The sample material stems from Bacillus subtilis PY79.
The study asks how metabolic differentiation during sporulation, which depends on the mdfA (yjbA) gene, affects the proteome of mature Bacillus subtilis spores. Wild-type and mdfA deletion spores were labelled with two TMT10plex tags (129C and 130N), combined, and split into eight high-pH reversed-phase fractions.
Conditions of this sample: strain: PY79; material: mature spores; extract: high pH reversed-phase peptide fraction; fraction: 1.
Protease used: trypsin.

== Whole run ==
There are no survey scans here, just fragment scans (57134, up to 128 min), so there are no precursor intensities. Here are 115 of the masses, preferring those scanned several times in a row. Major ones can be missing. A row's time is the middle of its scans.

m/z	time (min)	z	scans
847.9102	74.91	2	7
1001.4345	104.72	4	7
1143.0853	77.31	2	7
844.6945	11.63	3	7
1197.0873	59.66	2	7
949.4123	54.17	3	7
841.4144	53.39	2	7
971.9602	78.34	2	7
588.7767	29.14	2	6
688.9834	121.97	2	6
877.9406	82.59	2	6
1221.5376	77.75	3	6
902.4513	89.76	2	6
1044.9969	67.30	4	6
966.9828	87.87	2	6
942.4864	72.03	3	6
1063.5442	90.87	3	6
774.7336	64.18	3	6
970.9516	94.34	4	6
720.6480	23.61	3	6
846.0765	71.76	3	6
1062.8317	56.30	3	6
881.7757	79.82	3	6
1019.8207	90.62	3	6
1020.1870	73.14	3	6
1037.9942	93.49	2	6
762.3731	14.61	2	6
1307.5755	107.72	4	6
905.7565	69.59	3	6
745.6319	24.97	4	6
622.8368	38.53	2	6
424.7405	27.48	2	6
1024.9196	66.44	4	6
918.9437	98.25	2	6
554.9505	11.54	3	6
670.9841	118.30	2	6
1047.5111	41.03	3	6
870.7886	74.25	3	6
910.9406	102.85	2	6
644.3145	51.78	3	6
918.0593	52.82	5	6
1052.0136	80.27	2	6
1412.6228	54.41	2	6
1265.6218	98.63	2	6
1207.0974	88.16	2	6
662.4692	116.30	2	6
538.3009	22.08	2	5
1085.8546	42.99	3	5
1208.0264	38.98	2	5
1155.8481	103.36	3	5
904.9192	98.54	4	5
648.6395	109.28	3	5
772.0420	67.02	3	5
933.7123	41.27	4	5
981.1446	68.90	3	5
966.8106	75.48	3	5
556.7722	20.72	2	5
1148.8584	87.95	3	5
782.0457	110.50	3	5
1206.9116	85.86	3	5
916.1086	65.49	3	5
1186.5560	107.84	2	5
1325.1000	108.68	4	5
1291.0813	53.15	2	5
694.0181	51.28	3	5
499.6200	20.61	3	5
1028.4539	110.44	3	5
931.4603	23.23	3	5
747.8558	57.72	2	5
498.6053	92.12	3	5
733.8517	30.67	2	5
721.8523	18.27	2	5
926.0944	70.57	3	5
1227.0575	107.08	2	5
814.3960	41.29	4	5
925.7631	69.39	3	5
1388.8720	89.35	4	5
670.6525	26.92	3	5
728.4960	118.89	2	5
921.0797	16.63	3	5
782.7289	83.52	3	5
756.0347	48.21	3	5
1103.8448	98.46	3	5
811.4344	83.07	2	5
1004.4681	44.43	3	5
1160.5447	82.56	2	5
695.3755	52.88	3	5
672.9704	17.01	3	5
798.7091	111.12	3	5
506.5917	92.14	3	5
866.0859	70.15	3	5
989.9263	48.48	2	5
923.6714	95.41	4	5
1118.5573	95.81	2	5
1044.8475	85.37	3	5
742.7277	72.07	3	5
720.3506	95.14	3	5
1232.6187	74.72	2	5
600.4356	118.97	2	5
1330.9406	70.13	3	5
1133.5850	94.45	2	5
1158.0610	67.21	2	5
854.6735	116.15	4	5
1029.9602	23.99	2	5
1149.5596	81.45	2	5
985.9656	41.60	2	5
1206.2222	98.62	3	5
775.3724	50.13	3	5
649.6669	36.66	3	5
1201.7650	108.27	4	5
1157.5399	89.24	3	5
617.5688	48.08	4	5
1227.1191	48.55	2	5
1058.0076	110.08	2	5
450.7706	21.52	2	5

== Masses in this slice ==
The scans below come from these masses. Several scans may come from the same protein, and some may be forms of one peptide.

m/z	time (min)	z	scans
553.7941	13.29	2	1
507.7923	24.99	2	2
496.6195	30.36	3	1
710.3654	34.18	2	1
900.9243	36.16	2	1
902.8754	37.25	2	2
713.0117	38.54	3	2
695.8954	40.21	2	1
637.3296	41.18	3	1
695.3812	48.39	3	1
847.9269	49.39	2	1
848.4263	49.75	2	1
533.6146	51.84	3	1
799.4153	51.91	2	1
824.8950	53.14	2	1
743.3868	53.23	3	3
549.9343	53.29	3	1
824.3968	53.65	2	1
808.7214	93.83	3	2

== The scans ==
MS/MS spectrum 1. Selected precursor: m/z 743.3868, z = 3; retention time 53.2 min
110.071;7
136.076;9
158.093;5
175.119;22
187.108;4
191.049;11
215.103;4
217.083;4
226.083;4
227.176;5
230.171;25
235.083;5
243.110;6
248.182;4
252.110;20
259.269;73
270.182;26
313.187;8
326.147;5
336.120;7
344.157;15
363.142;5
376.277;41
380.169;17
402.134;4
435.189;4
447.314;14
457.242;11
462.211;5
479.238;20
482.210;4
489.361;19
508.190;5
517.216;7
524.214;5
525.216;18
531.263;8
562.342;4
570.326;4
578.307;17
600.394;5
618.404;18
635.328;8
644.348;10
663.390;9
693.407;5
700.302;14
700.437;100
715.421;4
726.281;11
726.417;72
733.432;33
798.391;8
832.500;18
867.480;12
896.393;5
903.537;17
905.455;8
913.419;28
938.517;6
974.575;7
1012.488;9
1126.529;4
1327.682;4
ID: NHQVVGYDVNQAAVDELK[TMT6plex] 99%
Fragment matches: {"imm H": 110.071, "imm Y": 136.076, "cleaved tag": 230.171, "b2-NH3": 235.083, "b2": 252.110, "internal GYD": 336.120, "b3-NH3": 363.142, "y1": 376.277, "b3": 380.169, "internal VGYD": 435.189, "b4-NH3": 462.211, "b4": 479.238, "y2": 489.361, "b5": 578.307, "y3-H2O": 600.394, "y3": 618.404, "b6": 635.328, "y4-H2O": 715.421, "y4": 733.432, "b7": 798.391, "y5": 832.500, "b8-NH3": 896.393, "y6": 903.537, "b8": 913.419, "y7": 974.575, "b9": 1012.488, "b10": 1126.529}

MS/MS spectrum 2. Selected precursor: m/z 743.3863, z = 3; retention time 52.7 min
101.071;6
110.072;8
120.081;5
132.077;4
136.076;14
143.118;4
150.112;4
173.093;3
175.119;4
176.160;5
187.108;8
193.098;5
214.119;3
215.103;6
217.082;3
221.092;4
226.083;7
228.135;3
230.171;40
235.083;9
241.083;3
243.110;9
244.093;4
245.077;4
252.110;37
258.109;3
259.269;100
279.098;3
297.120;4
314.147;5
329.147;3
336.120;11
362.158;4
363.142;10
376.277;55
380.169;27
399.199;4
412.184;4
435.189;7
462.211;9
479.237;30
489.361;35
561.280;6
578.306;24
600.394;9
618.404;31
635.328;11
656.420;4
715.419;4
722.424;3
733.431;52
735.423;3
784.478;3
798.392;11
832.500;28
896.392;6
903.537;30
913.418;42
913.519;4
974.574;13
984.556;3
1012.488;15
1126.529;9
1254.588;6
The same precursor as scan 1. Shared peaks include that scan's b10, y1, y2, y3, y4, y5, y6 and y7.
ID: NHQVVGYDVNQAAVDELK[TMT6plex] 99%
Fragment matches: {"imm Q": 101.071, "imm H": 110.072, "imm Y": 136.076, "internal DV-CO": 187.108, "internal GY-CO": 193.098, "internal VN": 214.119, "internal DV": 215.103, "internal DE-CO": 217.082, "internal GY": 221.092, "internal QV": 228.135, "cleaved tag": 230.171, "b2-NH3": 235.083, "internal NQ": 243.110, "internal DE": 245.077, "b2": 252.110, "internal YD": 279.098, "internal NQA": 314.147, "internal DVN": 329.147, "internal GYD": 336.120, "b3-H2O": 362.158, "b3-NH3": 363.142, "y1": 376.277, "b3": 380.169, "internal VGYD": 435.189, "b4-NH3": 462.211, "b4": 479.237, "y2": 489.361, "b5-NH3": 561.280, "b5": 578.306, "y3-H2O": 600.394, "y3": 618.404, "b6": 635.328, "y4-H2O": 715.419, "y4": 733.431, "b7": 798.392, "y5": 832.500, "b8-NH3": 896.392, "y6": 903.537, "b8": 913.418, "y7": 974.574, "b9": 1012.488, "b10": 1126.529, "b11": 1254.588}

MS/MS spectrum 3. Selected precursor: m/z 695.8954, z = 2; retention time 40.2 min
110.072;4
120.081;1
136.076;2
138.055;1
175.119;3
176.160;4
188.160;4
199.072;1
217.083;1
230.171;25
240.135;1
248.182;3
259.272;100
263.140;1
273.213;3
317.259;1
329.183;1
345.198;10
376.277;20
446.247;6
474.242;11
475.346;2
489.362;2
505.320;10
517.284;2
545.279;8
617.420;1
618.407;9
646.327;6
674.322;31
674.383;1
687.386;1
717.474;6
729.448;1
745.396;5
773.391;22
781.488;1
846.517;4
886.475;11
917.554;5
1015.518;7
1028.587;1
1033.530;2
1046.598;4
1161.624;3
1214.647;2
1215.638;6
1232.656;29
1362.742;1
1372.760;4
ID: [TMT6plex]-DEAEVIEK[TMT6plex] 99%
Fragment matches: {"cleaved tag": 230.171, "b1": 345.198, "y1": 376.277, "a2": 446.247, "b2": 474.242, "y2": 505.320, "a3": 517.284, "b3": 545.279, "y3": 618.407, "a4": 646.327, "b4": 674.322, "prec-NH3^2+": 687.386, "y4": 717.474, "a5": 745.396, "b5": 773.391, "y5": 846.517, "b6": 886.475, "y6": 917.554, "b7": 1015.518, "y7-H2O": 1028.587, "y7": 1046.598}

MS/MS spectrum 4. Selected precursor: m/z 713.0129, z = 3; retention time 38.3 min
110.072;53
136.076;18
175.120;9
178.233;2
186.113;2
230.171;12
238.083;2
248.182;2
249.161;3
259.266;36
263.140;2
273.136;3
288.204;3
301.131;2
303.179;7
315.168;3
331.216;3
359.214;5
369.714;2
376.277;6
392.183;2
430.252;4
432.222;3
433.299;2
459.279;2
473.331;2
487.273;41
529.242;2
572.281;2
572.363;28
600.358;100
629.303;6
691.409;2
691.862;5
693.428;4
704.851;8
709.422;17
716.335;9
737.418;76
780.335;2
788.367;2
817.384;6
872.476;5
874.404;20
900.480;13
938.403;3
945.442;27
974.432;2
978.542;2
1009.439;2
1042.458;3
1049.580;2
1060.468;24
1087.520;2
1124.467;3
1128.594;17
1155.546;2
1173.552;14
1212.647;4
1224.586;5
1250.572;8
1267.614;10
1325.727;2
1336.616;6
ID: [TMT6plex]-EAGIHYLDAGTSGGM[Oxidation]EGAR 99%
Fragment matches: {"imm H": 110.072, "imm Y": 136.076, "y1": 175.120, "cleaved tag": 230.171, "internal HY-CO": 273.136, "internal HY": 301.131, "y3": 303.179, "a1": 331.216, "b1": 359.214, "internal YLD": 392.183, "b2": 430.252, "y4": 432.222, "a3": 459.279, "b3": 487.273, "internal HYLD": 529.242, "y6-CH4SO": 572.281, "a4": 572.363, "b4": 600.358, "y7-CH4SO": 629.303, "a5": 709.422, "y8-CH4SO": 716.335, "b5": 737.418, "y8": 780.335, "y9-CH4SO": 817.384, "y10-CH4SO": 874.404, "b6": 900.480, "y10": 938.403, "y11-CH4SO": 945.442, "y11": 1009.439, "y12-CH4SO": 1060.468, "y12": 1124.467, "b8": 1128.594, "y13-CH4SO": 1173.552, "y14-CH4SO": 1336.616}

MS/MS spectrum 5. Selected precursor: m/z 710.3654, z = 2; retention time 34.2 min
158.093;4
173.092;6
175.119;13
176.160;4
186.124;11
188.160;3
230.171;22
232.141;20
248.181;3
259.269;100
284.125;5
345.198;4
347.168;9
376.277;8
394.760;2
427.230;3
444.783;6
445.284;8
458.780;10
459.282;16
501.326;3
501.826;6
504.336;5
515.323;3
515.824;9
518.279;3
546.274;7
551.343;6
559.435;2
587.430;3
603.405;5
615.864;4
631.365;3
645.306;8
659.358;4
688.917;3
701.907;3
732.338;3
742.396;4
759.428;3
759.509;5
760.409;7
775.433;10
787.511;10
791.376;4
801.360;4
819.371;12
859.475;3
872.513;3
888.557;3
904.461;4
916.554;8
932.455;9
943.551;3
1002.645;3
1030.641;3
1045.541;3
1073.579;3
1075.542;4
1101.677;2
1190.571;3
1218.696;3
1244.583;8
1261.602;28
ID: [TMT6plex]-GNEDSSLLAER 90%
Fragment matches: {"y1-NH3": 158.093, "y1": 175.119, "cleaved tag": 230.171, "b4": 645.306, "b5": 732.338, "y7": 775.433, "a6": 791.376, "b6-H2O": 801.360, "b6": 819.371, "a7": 904.461, "b7": 932.455, "b8": 1045.541}

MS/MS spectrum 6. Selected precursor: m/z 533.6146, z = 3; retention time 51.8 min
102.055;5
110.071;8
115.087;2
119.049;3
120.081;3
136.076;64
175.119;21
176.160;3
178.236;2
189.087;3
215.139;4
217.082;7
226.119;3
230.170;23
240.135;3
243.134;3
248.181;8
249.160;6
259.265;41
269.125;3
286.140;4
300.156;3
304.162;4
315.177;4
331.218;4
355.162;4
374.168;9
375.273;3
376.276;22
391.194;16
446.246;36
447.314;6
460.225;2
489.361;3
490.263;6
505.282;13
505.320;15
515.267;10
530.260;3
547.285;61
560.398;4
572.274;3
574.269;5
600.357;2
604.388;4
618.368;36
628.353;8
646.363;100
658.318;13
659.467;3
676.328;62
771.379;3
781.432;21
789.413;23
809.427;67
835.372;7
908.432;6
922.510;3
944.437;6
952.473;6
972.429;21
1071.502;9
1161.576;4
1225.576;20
ID: [TMT6plex]-TDSLYIEGVSER with an M+1 precursor 99%
Fragment matches: {"imm E": 102.055, "imm Y": 136.076, "y1": 175.119, "internal SE-CO": 189.087, "internal IE-CO": 215.139, "internal SE": 217.082, "cleaved tag": 230.170, "internal IE": 243.134, "internal EGV": 286.140, "internal IEG": 300.156, "y2": 304.162, "b1": 331.218, "y3-NH3": 374.168, "y3": 391.194, "b2": 446.246, "y4": 490.263, "a3": 505.282, "b3-H2O": 515.267, "y5-NH3": 530.260, "y5": 547.285, "a4": 618.368, "b4-H2O": 628.353, "b4": 646.363, "y6-H2O": 658.318, "y6": 676.328, "a5": 781.432, "y7": 789.413, "b5": 809.427, "b6": 922.510, "y8": 952.473}

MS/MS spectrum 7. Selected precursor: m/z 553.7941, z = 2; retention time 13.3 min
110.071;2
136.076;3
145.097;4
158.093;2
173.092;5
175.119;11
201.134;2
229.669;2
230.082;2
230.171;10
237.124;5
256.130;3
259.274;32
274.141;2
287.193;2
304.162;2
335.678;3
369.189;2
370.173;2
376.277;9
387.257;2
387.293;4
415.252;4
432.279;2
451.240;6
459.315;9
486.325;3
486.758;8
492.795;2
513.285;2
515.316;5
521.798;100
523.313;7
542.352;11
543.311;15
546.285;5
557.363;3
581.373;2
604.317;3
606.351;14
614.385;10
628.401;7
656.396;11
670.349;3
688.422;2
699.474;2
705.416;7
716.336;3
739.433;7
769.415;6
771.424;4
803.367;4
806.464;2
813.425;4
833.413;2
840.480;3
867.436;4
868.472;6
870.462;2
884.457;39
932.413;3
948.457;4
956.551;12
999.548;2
ID: [TMT6plex]-GQQLM[Oxidation]ER 90%
Fragment matches: {"y1-NH3": 158.093, "y1": 175.119, "cleaved tag": 230.171, "b1": 287.193, "y2": 304.162, "a2": 387.257, "b2": 415.252, "a3": 515.316, "prec-CH4SO^2+": 521.798, "b3": 543.311, "a4": 628.401, "b4": 656.396, "b5-CH4SO": 739.433, "y6-NH3": 803.367, "b6-CH4SO": 868.472}

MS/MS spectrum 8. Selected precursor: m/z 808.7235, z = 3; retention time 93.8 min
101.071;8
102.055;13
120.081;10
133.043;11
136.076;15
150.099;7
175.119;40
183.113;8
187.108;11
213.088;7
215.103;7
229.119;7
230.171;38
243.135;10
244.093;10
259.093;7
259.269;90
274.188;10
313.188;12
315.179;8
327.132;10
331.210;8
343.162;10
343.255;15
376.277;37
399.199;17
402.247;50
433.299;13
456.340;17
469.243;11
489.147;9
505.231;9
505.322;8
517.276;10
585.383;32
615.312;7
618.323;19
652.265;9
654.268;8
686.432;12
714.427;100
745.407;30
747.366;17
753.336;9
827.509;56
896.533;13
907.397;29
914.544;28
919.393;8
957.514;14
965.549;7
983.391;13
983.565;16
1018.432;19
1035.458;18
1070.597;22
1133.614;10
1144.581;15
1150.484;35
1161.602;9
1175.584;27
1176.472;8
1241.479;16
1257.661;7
ID: [TMT6plex]-ILEELSSC[Carbamidomethyl]LDQC[Carbamidomethyl]ETDAGVR 99%
Fragment matches: {"imm Q": 101.071, "imm E": 102.055, "imm C(cam)": 133.043, "y1": 175.119, "internal LD": 229.119, "cleaved tag": 230.171, "internal LE": 243.135, "internal DQ": 244.093, "internal EE": 259.093, "y2": 274.188, "y3": 331.210, "internal DAGV": 343.162, "b1": 343.255, "y4": 402.247, "b2": 456.340, "y5": 517.276, "b3": 585.383, "y6": 618.323, "a4": 686.432, "b4": 714.427, "y7": 747.366, "b5": 827.509, "b6-H2O": 896.533, "y8": 907.397, "b6": 914.544, "b7-H2O": 983.565, "y9-NH3": 1018.432, "y9": 1035.458, "a8": 1133.614, "y10": 1150.484, "b8": 1161.602}

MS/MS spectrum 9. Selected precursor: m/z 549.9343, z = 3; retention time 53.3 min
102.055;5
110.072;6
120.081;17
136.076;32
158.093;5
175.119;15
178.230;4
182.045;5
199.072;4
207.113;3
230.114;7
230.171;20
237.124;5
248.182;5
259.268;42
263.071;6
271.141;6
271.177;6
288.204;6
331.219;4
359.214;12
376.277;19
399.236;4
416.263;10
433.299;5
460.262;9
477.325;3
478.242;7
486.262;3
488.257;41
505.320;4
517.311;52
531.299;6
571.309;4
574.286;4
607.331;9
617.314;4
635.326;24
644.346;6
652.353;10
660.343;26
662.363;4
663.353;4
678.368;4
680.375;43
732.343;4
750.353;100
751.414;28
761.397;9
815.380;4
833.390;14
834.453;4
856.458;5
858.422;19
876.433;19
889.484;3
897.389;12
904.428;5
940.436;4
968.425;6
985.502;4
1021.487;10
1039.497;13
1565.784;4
ID: [TMT6plex]-EEFDM[Oxidation]AYTQLR 99%
Fragment matches: {"imm E": 102.055, "imm F": 120.081, "imm Y": 136.076, "y1-NH3": 158.093, "y1": 175.119, "internal TQ": 230.114, "cleaved tag": 230.171, "internal DM[Oxidation]": 263.071, "y2-NH3": 271.177, "y2": 288.204, "a1": 331.219, "b1": 359.214, "y3-NH3": 399.236, "y3": 416.263, "a2": 460.262, "b2": 488.257, "y4": 517.311, "a3": 607.331, "b3-H2O": 617.314, "b3": 635.326, "y5-H2O": 662.363, "y5-NH3": 663.353, "y5": 680.375, "b4-H2O": 732.343, "b4": 750.353, "y6": 751.414, "b5-CH4SO": 833.390, "y7-CH4SO": 834.453, "b5": 897.389, "b6-CH4SO": 904.428, "a6": 940.436, "b6": 968.425}

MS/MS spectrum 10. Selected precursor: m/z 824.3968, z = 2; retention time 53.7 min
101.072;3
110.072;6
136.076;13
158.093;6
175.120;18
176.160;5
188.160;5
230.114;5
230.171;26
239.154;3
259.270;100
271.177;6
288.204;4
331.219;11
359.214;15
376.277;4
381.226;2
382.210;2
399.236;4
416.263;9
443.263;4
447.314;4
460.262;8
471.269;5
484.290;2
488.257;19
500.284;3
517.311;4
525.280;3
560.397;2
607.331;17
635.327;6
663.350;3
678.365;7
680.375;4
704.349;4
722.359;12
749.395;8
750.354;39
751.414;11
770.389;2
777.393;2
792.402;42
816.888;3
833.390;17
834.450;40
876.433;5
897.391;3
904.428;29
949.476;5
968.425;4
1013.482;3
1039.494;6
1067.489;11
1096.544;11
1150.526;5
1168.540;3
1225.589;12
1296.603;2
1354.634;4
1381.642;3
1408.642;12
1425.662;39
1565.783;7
The same neutral mass as scan 9, at another charge and at about the same time. Recurring here: that scan's b5, b6, y1, y2, y3, y4, y5 and y6.
ID: [TMT6plex]-EEFDM[Oxidation]AYTQLR 99%
Fragment matches: {"imm Q": 101.072, "imm Y": 136.076, "y1-NH3": 158.093, "y1": 175.120, "cleaved tag": 230.171, "y2-NH3": 271.177, "y2": 288.204, "a1": 331.219, "b1": 359.214, "y3-NH3": 399.236, "y3": 416.263, "a2": 460.262, "b2": 488.257, "y4-NH3": 500.284, "y4": 517.311, "a3": 607.331, "b3": 635.327, "y5-NH3": 663.350, "y5": 680.375, "a4": 722.359, "b4": 750.354, "y6": 751.414, "prec-CH4SO^2+": 792.402, "b5-CH4SO": 833.390, "y7-CH4SO": 834.450, "b5": 897.391, "b6-CH4SO": 904.428, "y8-CH4SO": 949.476, "b6": 968.425, "y8": 1013.482, "b7-CH4SO": 1067.489, "y9-CH4SO": 1096.544, "b8-CH4SO": 1168.540, "y10-CH4SO": 1225.589, "b9-CH4SO": 1296.603}

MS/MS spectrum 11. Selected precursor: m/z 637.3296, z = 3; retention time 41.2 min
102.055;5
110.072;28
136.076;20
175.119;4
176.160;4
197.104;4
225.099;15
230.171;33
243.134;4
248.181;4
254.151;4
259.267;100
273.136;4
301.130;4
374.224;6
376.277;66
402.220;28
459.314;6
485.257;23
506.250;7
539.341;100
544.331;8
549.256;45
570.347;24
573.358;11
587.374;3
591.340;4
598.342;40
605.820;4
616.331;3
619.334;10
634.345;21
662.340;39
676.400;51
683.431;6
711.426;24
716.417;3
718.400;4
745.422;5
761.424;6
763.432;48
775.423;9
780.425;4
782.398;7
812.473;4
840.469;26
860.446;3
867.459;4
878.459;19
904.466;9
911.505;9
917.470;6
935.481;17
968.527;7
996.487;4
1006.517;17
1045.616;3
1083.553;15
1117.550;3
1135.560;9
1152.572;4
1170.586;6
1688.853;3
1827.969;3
ID: [TMT6plex]-GDM[Oxidation]IIEAGN[Deamidated]SHYK[TMT6plex] 99%
Fragment matches: {"imm E": 102.055, "imm H": 110.072, "imm Y": 136.076, "internal SH-CO": 197.104, "internal SH": 225.099, "cleaved tag": 230.171, "internal IE": 243.134, "internal HY-CO": 273.136, "internal HY": 301.130, "a2": 374.224, "y1": 376.277, "b2": 402.220, "b3-CH4SO": 485.257, "y2": 539.341, "b3": 549.256, "b4-CH4SO": 598.342, "a4": 634.345, "b4": 662.340, "y3": 676.400, "b5-CH4SO": 711.426, "y4-H2O": 745.422, "y4": 763.432, "b5": 775.423, "b6-CH4SO": 840.469, "y5-H2O": 860.446, "y5": 878.459, "b6": 904.466, "b7-CH4SO": 911.505, "y6-H2O": 917.470, "y6": 935.481, "b8-CH4SO": 968.527, "y7": 1006.517, "b9-CH4SO": 1083.553, "y8-H2O": 1117.550, "y8": 1135.560, "b10-CH4SO": 1170.586}

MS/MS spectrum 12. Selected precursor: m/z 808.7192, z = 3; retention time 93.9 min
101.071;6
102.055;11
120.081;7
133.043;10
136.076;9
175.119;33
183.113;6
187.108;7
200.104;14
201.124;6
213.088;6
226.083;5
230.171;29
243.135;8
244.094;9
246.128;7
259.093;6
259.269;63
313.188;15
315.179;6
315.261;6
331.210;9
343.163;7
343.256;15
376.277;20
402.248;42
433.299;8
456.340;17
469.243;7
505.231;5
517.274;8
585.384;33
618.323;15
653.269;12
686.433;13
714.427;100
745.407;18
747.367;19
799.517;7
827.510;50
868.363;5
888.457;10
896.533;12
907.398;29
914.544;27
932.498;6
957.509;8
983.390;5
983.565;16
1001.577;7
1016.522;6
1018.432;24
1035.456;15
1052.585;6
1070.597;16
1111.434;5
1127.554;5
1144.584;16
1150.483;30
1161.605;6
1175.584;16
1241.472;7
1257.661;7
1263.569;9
The same precursor as scan 8 and at about the same time. The peaks in common include that scan's y3, y4, y5, y6, y7, y8, y9 and y10.
ID: [TMT6plex]-ILEELSSC[Carbamidomethyl]LDQC[Carbamidomethyl]ETDAGVR 90%
Fragment matches: {"imm Q": 101.071, "imm E": 102.055, "imm C(cam)": 133.043, "y1": 175.119, "internal LS-H2O": 183.113, "internal LS": 201.124, "cleaved tag": 230.171, "internal LE": 243.135, "internal DQ": 244.094, "internal EE": 259.093, "a1": 315.261, "y3": 331.210, "internal DAGV": 343.163, "b1": 343.256, "y4": 402.248, "b2": 456.340, "y5": 517.274, "b3": 585.384, "y6": 618.323, "a4": 686.433, "b4": 714.427, "y7": 747.367, "a5": 799.517, "b5": 827.510, "b6-H2O": 896.533, "y8": 907.398, "b6": 914.544, "b7-H2O": 983.565, "b7": 1001.577, "y9-NH3": 1018.432, "y9": 1035.456, "y10": 1150.483, "b8": 1161.605, "y11": 1263.569}

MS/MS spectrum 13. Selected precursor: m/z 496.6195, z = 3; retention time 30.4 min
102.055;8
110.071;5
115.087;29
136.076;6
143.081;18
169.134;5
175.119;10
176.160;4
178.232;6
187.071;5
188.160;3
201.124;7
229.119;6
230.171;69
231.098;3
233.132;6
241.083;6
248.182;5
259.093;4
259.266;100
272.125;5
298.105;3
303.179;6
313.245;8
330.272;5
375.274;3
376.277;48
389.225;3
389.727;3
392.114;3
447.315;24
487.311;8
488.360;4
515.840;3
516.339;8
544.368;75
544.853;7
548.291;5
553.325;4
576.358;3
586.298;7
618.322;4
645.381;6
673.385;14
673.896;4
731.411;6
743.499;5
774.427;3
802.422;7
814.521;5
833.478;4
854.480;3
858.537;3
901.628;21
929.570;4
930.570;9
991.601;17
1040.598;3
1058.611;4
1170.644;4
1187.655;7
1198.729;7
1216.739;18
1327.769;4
ID: unknown

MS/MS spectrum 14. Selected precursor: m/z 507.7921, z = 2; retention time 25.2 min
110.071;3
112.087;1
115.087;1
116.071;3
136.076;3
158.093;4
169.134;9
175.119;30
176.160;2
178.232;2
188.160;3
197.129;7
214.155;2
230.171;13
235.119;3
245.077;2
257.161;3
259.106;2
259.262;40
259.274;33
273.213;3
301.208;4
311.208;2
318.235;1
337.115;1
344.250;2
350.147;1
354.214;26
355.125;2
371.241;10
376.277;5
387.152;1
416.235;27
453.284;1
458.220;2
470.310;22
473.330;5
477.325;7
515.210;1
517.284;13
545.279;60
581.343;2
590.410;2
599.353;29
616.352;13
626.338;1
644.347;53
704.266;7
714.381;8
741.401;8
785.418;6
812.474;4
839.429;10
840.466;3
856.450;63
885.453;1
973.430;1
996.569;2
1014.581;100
ID: [TMT6plex]-ADEVPVR 99%
Fragment matches: {"imm R-NH3": 112.087, "y1-NH3": 158.093, "internal VP-CO": 169.134, "y1": 175.119, "internal VP": 197.129, "cleaved tag": 230.171, "internal DE": 245.077, "y2-NH3": 257.161, "a1": 273.213, "b1": 301.208, "y3-NH3": 354.214, "y3": 371.241, "b2": 416.235, "y4-NH3": 453.284, "y4": 470.310, "a3": 517.284, "b3": 545.279, "y5-H2O": 581.343, "y5": 599.353, "a4": 616.352, "b4-H2O": 626.338, "b4": 644.347, "y6": 714.381, "b5": 741.401, "a6": 812.474, "b6": 840.466, "prec": 1014.581}

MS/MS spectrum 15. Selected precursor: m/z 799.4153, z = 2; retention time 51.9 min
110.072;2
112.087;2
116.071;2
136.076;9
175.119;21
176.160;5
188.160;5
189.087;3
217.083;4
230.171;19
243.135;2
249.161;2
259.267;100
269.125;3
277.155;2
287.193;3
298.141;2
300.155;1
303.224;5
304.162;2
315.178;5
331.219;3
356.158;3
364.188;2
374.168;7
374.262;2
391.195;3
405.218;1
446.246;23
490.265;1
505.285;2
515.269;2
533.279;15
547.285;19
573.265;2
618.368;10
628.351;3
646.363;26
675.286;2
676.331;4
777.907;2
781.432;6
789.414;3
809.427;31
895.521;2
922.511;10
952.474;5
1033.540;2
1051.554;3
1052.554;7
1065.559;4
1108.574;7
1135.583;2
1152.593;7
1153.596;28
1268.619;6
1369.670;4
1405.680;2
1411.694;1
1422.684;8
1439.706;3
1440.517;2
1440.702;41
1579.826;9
ID: [TMT6plex]-TDSLYIEGVSER 99%
Fragment matches: {"imm R-NH3": 112.087, "imm Y": 136.076, "y1": 175.119, "internal SE-CO": 189.087, "internal SE": 217.083, "cleaved tag": 230.171, "internal IE": 243.135, "internal LY-CO": 249.161, "internal LY": 277.155, "internal IEG": 300.155, "a1": 303.224, "y2": 304.162, "b1": 331.219, "internal SLY": 364.188, "y3-NH3": 374.168, "y3": 391.195, "b2": 446.246, "y4": 490.265, "a3": 505.285, "b3-H2O": 515.269, "b3": 533.279, "y5": 547.285, "a4": 618.368, "b4-H2O": 628.351, "b4": 646.363, "y6": 676.331, "a5": 781.432, "y7": 789.414, "b5": 809.427, "b6": 922.511, "y8": 952.474, "b7-H2O": 1033.540, "b7": 1051.554, "y9": 1065.559, "b8": 1108.574, "y10": 1152.593}

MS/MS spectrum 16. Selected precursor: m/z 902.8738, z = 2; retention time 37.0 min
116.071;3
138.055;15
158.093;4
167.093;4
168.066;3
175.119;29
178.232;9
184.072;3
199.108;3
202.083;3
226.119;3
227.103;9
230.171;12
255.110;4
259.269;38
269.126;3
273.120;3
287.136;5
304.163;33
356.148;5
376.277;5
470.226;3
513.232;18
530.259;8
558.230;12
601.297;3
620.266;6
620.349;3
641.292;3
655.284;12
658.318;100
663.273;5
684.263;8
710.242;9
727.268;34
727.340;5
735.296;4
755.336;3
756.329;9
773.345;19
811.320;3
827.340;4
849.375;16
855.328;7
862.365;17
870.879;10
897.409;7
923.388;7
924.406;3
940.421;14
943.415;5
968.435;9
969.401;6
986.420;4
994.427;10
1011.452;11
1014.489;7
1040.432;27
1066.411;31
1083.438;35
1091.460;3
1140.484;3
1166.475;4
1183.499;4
ID: not identified

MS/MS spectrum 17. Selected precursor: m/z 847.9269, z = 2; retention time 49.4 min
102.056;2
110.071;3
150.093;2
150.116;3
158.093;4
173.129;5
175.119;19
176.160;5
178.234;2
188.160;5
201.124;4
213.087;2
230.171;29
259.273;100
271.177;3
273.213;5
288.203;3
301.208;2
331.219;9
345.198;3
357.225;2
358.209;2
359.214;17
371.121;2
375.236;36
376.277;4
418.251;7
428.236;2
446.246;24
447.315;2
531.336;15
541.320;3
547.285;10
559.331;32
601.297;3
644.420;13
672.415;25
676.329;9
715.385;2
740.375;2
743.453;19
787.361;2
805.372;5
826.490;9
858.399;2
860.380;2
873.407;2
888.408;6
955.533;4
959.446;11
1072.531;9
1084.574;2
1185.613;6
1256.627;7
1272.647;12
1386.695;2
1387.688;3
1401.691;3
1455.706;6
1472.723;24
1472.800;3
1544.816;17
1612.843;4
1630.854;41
ID: [TMT6plex]-ESLIAM[Oxidation]EEGDSLR 99%
Fragment matches: {"imm E": 102.056, "y1-NH3": 158.093, "y1": 175.119, "cleaved tag": 230.171, "y2-NH3": 271.177, "y2": 288.203, "a1": 331.219, "y3-H2O": 357.225, "y3-NH3": 358.209, "b1": 359.214, "y3": 375.236, "a2": 418.251, "b2-H2O": 428.236, "b2": 446.246, "a3": 531.336, "b3-H2O": 541.320, "y5": 547.285, "b3": 559.331, "a4": 644.420, "b4": 672.415, "y6": 676.329, "b5": 743.453, "y7-H2O": 787.361, "y7": 805.372, "b6-CH4SO": 826.490, "y8-CH4SO": 888.408, "b7-CH4SO": 955.533, "y9-CH4SO": 959.446, "y10-CH4SO": 1072.531, "b8-CH4SO": 1084.574, "y11-CH4SO": 1185.613, "b10-CH4SO": 1256.627, "y12-CH4SO": 1272.647}

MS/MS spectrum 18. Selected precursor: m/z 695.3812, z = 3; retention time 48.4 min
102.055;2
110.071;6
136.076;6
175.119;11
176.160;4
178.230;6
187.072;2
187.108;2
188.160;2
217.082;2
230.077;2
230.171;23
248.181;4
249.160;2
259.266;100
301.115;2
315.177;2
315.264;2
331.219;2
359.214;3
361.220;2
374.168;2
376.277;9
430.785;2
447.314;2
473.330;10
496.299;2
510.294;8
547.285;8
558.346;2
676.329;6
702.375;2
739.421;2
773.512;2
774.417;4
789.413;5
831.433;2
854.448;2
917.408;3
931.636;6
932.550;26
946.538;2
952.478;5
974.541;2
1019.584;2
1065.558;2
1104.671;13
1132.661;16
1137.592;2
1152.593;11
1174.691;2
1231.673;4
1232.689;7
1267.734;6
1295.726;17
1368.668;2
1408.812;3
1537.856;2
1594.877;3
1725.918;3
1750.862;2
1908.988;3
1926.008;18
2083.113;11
Relative to scan 15, the neutral mass is about 486.31 Da heavier. Recurring here: that scan's y1, y5, y6, y7, y8, y9 and y10. Shifted by that mass: scan 15's b2 to 932.550 (b4 here), b3 to 1019.584 (b5 here), b4 to 1132.661 (b6 here), b5 to 1295.726 (b7 here), b6 to 1408.812 (b8 here).
ID: [TMT6plex]-EK[TMT6plex]TDSLYIEGVSER 99%
Fragment matches: {"imm E": 102.055, "imm Y": 136.076, "y1": 175.119, "cleaved tag": 230.171, "a1": 331.219, "b1": 359.214, "y3-NH3": 374.168, "b5^2+": 510.294, "y5": 547.285, "y6": 676.329, "y7": 789.413, "b4": 932.550, "y8": 952.478, "b5": 1019.584, "y9": 1065.558, "a6": 1104.671, "b6": 1132.661, "y10": 1152.593, "a7": 1267.734, "b7": 1295.726, "y12": 1368.668, "b8": 1408.812, "b9": 1537.856, "b10": 1594.877, "y13": 1725.918}

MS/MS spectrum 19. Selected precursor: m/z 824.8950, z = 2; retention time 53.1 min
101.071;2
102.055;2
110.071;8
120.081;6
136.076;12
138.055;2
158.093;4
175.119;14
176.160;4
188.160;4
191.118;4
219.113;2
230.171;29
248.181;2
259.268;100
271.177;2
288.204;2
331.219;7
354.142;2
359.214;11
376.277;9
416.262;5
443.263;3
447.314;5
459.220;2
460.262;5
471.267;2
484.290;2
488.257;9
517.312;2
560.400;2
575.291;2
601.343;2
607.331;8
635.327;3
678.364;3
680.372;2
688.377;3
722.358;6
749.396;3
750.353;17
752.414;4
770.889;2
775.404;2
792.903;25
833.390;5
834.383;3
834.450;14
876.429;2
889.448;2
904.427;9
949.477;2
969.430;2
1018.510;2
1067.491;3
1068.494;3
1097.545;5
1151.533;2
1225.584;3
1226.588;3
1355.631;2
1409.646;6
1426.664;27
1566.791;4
ID: [TMT6plex]-EEFDM[Oxidation]AYTQLR with an M+1 precursor 99%
Fragment matches: {"imm Q": 101.071, "imm E": 102.055, "imm F": 120.081, "imm Y": 136.076, "y1-NH3": 158.093, "y1": 175.119, "cleaved tag": 230.171, "y2-NH3": 271.177, "y2": 288.204, "a1": 331.219, "b1": 359.214, "y3": 416.262, "a2": 460.262, "b2": 488.257, "y4": 517.312, "a3": 607.331, "b3": 635.327, "y5": 680.372, "a4": 722.358, "b4": 750.353, "b5-CH4SO": 833.390, "y7-CH4SO": 834.450, "b6-CH4SO": 904.427, "y8-CH4SO": 949.477, "b7-CH4SO": 1067.491, "b7-CH4SO isotope": 1068.494, "y10-CH4SO": 1225.584, "y10-CH4SO isotope": 1226.588}

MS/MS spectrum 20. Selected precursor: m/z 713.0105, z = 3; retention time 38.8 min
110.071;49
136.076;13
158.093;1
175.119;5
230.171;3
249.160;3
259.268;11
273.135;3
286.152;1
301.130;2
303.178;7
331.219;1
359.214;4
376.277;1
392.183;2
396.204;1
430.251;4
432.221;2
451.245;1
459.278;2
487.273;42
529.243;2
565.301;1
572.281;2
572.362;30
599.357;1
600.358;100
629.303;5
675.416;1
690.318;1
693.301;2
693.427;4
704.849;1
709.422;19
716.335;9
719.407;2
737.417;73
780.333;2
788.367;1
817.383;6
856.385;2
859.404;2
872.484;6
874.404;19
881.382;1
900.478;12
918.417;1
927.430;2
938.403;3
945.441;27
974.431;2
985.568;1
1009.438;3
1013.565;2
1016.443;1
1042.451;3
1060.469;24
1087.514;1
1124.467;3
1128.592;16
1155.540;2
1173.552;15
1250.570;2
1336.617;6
Same precursor as scan 4. Shared peaks include that scan's b8, y1, y3, y4, y8, y10, y11 and y12.
ID: [TMT6plex]-EAGIHYLDAGTSGGM[Oxidation]EGAR 99%
Fragment matches: {"imm H": 110.071, "imm Y": 136.076, "y1-NH3": 158.093, "y1": 175.119, "cleaved tag": 230.171, "internal HY-CO": 273.135, "y3-NH3": 286.152, "internal HY": 301.130, "y3": 303.178, "a1": 331.219, "b1": 359.214, "internal YLD": 392.183, "b2": 430.251, "y4": 432.221, "a3": 459.278, "b3": 487.273, "internal HYLD": 529.243, "y6-CH4SO": 572.281, "a4": 572.362, "b4": 600.358, "y7-CH4SO": 629.303, "y7": 693.301, "a5": 709.422, "y8-CH4SO": 716.335, "b5-H2O": 719.407, "b5": 737.417, "y8": 780.333, "y9-CH4SO": 817.383, "a6": 872.484, "y10-CH4SO": 874.404, "y9": 881.382, "b6": 900.478, "y10": 938.403, "y11-CH4SO": 945.441, "a7": 985.568, "y11": 1009.438, "b7": 1013.565, "y12-CH4SO": 1060.469, "y12": 1124.467, "b8": 1128.592, "y13-CH4SO": 1173.552, "y14-CH4SO": 1336.617}

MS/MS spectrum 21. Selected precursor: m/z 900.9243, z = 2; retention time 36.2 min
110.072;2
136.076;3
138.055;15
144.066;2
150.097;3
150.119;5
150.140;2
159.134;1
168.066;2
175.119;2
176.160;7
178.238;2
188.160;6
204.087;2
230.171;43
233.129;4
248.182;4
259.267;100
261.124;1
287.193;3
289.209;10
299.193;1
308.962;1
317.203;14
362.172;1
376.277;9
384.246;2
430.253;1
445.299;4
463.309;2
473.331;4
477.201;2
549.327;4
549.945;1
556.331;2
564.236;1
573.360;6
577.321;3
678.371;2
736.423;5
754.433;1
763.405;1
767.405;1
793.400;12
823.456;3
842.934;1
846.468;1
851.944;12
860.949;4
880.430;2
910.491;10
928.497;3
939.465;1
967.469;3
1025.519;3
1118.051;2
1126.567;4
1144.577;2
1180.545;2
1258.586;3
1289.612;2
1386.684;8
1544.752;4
ID: [TMT6plex]-SPYTDSSYQS[Phospho]K[TMT6plex] 95%
Fragment matches: {"imm Y": 136.076, "cleaved tag": 230.171, "a1": 289.209, "b1": 317.203, "internal PYT": 362.172, "y1": 376.277, "y2-H3PO4": 445.299, "internal PYTD": 477.201, "a3": 549.327, "internal PYTDS": 564.236, "y3-H3PO4": 573.360, "b3": 577.321, "b4": 678.371, "y4-H3PO4": 736.423, "b5": 793.400, "y5-H3PO4": 823.456, "prec-H3PO4^2+": 851.944, "b6": 880.430, "y6-H3PO4": 910.491, "a7": 939.465, "b7": 967.469, "y7-H3PO4": 1025.519, "y8-H3PO4": 1126.567, "b9": 1258.586, "y10-H3PO4": 1386.684}

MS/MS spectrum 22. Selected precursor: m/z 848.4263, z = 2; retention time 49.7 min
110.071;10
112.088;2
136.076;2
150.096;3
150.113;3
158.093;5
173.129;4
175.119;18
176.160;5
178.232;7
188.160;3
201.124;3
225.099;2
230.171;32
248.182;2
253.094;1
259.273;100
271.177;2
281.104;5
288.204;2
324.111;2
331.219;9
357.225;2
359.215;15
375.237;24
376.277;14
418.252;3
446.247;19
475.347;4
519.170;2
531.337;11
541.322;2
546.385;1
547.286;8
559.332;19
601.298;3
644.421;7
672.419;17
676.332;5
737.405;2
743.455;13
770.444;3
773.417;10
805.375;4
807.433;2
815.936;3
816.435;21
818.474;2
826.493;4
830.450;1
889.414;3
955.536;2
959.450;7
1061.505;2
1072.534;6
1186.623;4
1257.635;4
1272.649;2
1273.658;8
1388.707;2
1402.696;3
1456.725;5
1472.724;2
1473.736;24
ID: [TMT6plex]-ESLIAM[Oxidation]EEGDSLR with an M+1 precursor 99%
Fragment matches: {"imm R-NH3": 112.088, "y1-NH3": 158.093, "y1": 175.119, "cleaved tag": 230.171, "y2-NH3": 271.177, "y2": 288.204, "a1": 331.219, "y3-H2O": 357.225, "b1": 359.215, "y3": 375.237, "a2": 418.252, "b2": 446.247, "a3": 531.337, "b3-H2O": 541.322, "y5": 547.286, "b3": 559.332, "a4": 644.421, "b4": 672.419, "y6": 676.332, "b5": 743.455, "y7": 805.375, "prec-CH4SO^2+": 815.936, "prec-CH4SO^2+ isotope": 816.435, "b6-CH4SO": 826.493, "b7-CH4SO": 955.536, "y9-CH4SO": 959.450, "y10-CH4SO": 1072.534, "y12-CH4SO": 1272.649, "y12-CH4SO isotope": 1273.658}

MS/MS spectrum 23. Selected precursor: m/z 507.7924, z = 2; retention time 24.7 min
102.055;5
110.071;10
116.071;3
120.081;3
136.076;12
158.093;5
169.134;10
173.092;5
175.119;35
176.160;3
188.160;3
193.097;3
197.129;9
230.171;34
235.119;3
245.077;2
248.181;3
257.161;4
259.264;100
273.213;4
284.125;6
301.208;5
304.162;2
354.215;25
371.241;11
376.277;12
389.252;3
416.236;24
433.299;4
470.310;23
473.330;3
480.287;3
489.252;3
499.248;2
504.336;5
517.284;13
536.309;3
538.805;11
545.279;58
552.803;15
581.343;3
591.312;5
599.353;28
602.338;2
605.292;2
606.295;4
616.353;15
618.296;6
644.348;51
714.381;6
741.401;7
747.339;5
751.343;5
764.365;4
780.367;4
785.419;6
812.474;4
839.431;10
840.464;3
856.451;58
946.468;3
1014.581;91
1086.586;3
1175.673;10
Same precursor as scan 14. Shared peaks include that scan's b4, b5, b6, y1, y3, y4, y5 and y6.
ID: [TMT6plex]-ADEVPVR 99%
Fragment matches: {"imm E": 102.055, "y1-NH3": 158.093, "y1": 175.119, "cleaved tag": 230.171, "y2-NH3": 257.161, "a1": 273.213, "b1": 301.208, "y3-NH3": 354.215, "y3": 371.241, "b2": 416.236, "y4": 470.310, "a3": 517.284, "b3": 545.279, "y5-H2O": 581.343, "y5": 599.353, "a4": 616.353, "b4": 644.348, "y6": 714.381, "b5": 741.401, "a6": 812.474, "b6": 840.464, "prec": 1014.581}

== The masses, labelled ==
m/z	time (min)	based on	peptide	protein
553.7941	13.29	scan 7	[TMT6plex]-GQQLM[Oxidation]ER	fadB
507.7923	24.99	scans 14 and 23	[TMT6plex]-ADEVPVR	rpoY
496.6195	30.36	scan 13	unassigned	-
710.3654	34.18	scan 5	[TMT6plex]-GNEDSSLLAER	fadB
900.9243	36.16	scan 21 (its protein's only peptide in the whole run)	[TMT6plex]-SPYTDSSYQS[Phospho]K[TMT6plex]	yzzQ (rests on one peptide)
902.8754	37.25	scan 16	unassigned	-
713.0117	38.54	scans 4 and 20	[TMT6plex]-EAGIHYLDAGTSGGM[Oxidation]EGAR	yqeC
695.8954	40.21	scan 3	[TMT6plex]-DEAEVIEK[TMT6plex]	fadB
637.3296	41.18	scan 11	[TMT6plex]-GDM[Oxidation]IIEAGN[Deamidated]SHYK[TMT6plex]	yqeC
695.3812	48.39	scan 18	[TMT6plex]-EK[TMT6plex]TDSLYIEGVSER	rpoY
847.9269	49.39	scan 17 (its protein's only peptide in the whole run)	[TMT6plex]-ESLIAM[Oxidation]EEGDSLR	fadE (rests on one peptide)
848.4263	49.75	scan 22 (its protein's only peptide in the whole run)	[TMT6plex]-ESLIAM[Oxidation]EEGDSLR with an M+1 precursor	fadE (rests on one peptide)
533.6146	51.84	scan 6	[TMT6plex]-TDSLYIEGVSER with an M+1 precursor	rpoY
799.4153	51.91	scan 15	[TMT6plex]-TDSLYIEGVSER	rpoY
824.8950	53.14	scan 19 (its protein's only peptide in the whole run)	[TMT6plex]-EEFDM[Oxidation]AYTQLR with an M+1 precursor	yurS (rests on one peptide)
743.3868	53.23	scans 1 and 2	NHQVVGYDVNQAAVDELK[TMT6plex]	yqeC
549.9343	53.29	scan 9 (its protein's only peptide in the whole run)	[TMT6plex]-EEFDM[Oxidation]AYTQLR	yurS (rests on one peptide)
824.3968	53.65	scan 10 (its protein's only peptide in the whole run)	[TMT6plex]-EEFDM[Oxidation]AYTQLR	yurS (rests on one peptide)
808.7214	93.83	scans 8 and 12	[TMT6plex]-ILEELSSC[Carbamidomethyl]LDQC[Carbamidomethyl]ETDAGVR	fadB

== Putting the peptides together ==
- Scans 1, 2, 4, 11 and 20: 3 peptides of Putative 6-phosphogluconate dehydrogenase YqeC (yqeC, P54448). These scans cover residues 23-40, 86-98 and 109-127 of its 297 residues.
- Scans 3, 5, 7, 8 and 12: 4 peptides of Probable enoyl-CoA hydratase (fadB, P94549). These scans cover residues 29-47, 72-89 and 182-189 of its 258 residues.
- Scans 6, 14, 15, 18 and 23: 3 peptides of DNA-directed RNA polymerase subunit epsilon (rpoY, O31718). These scans cover residues 11-31 of its 69 residues.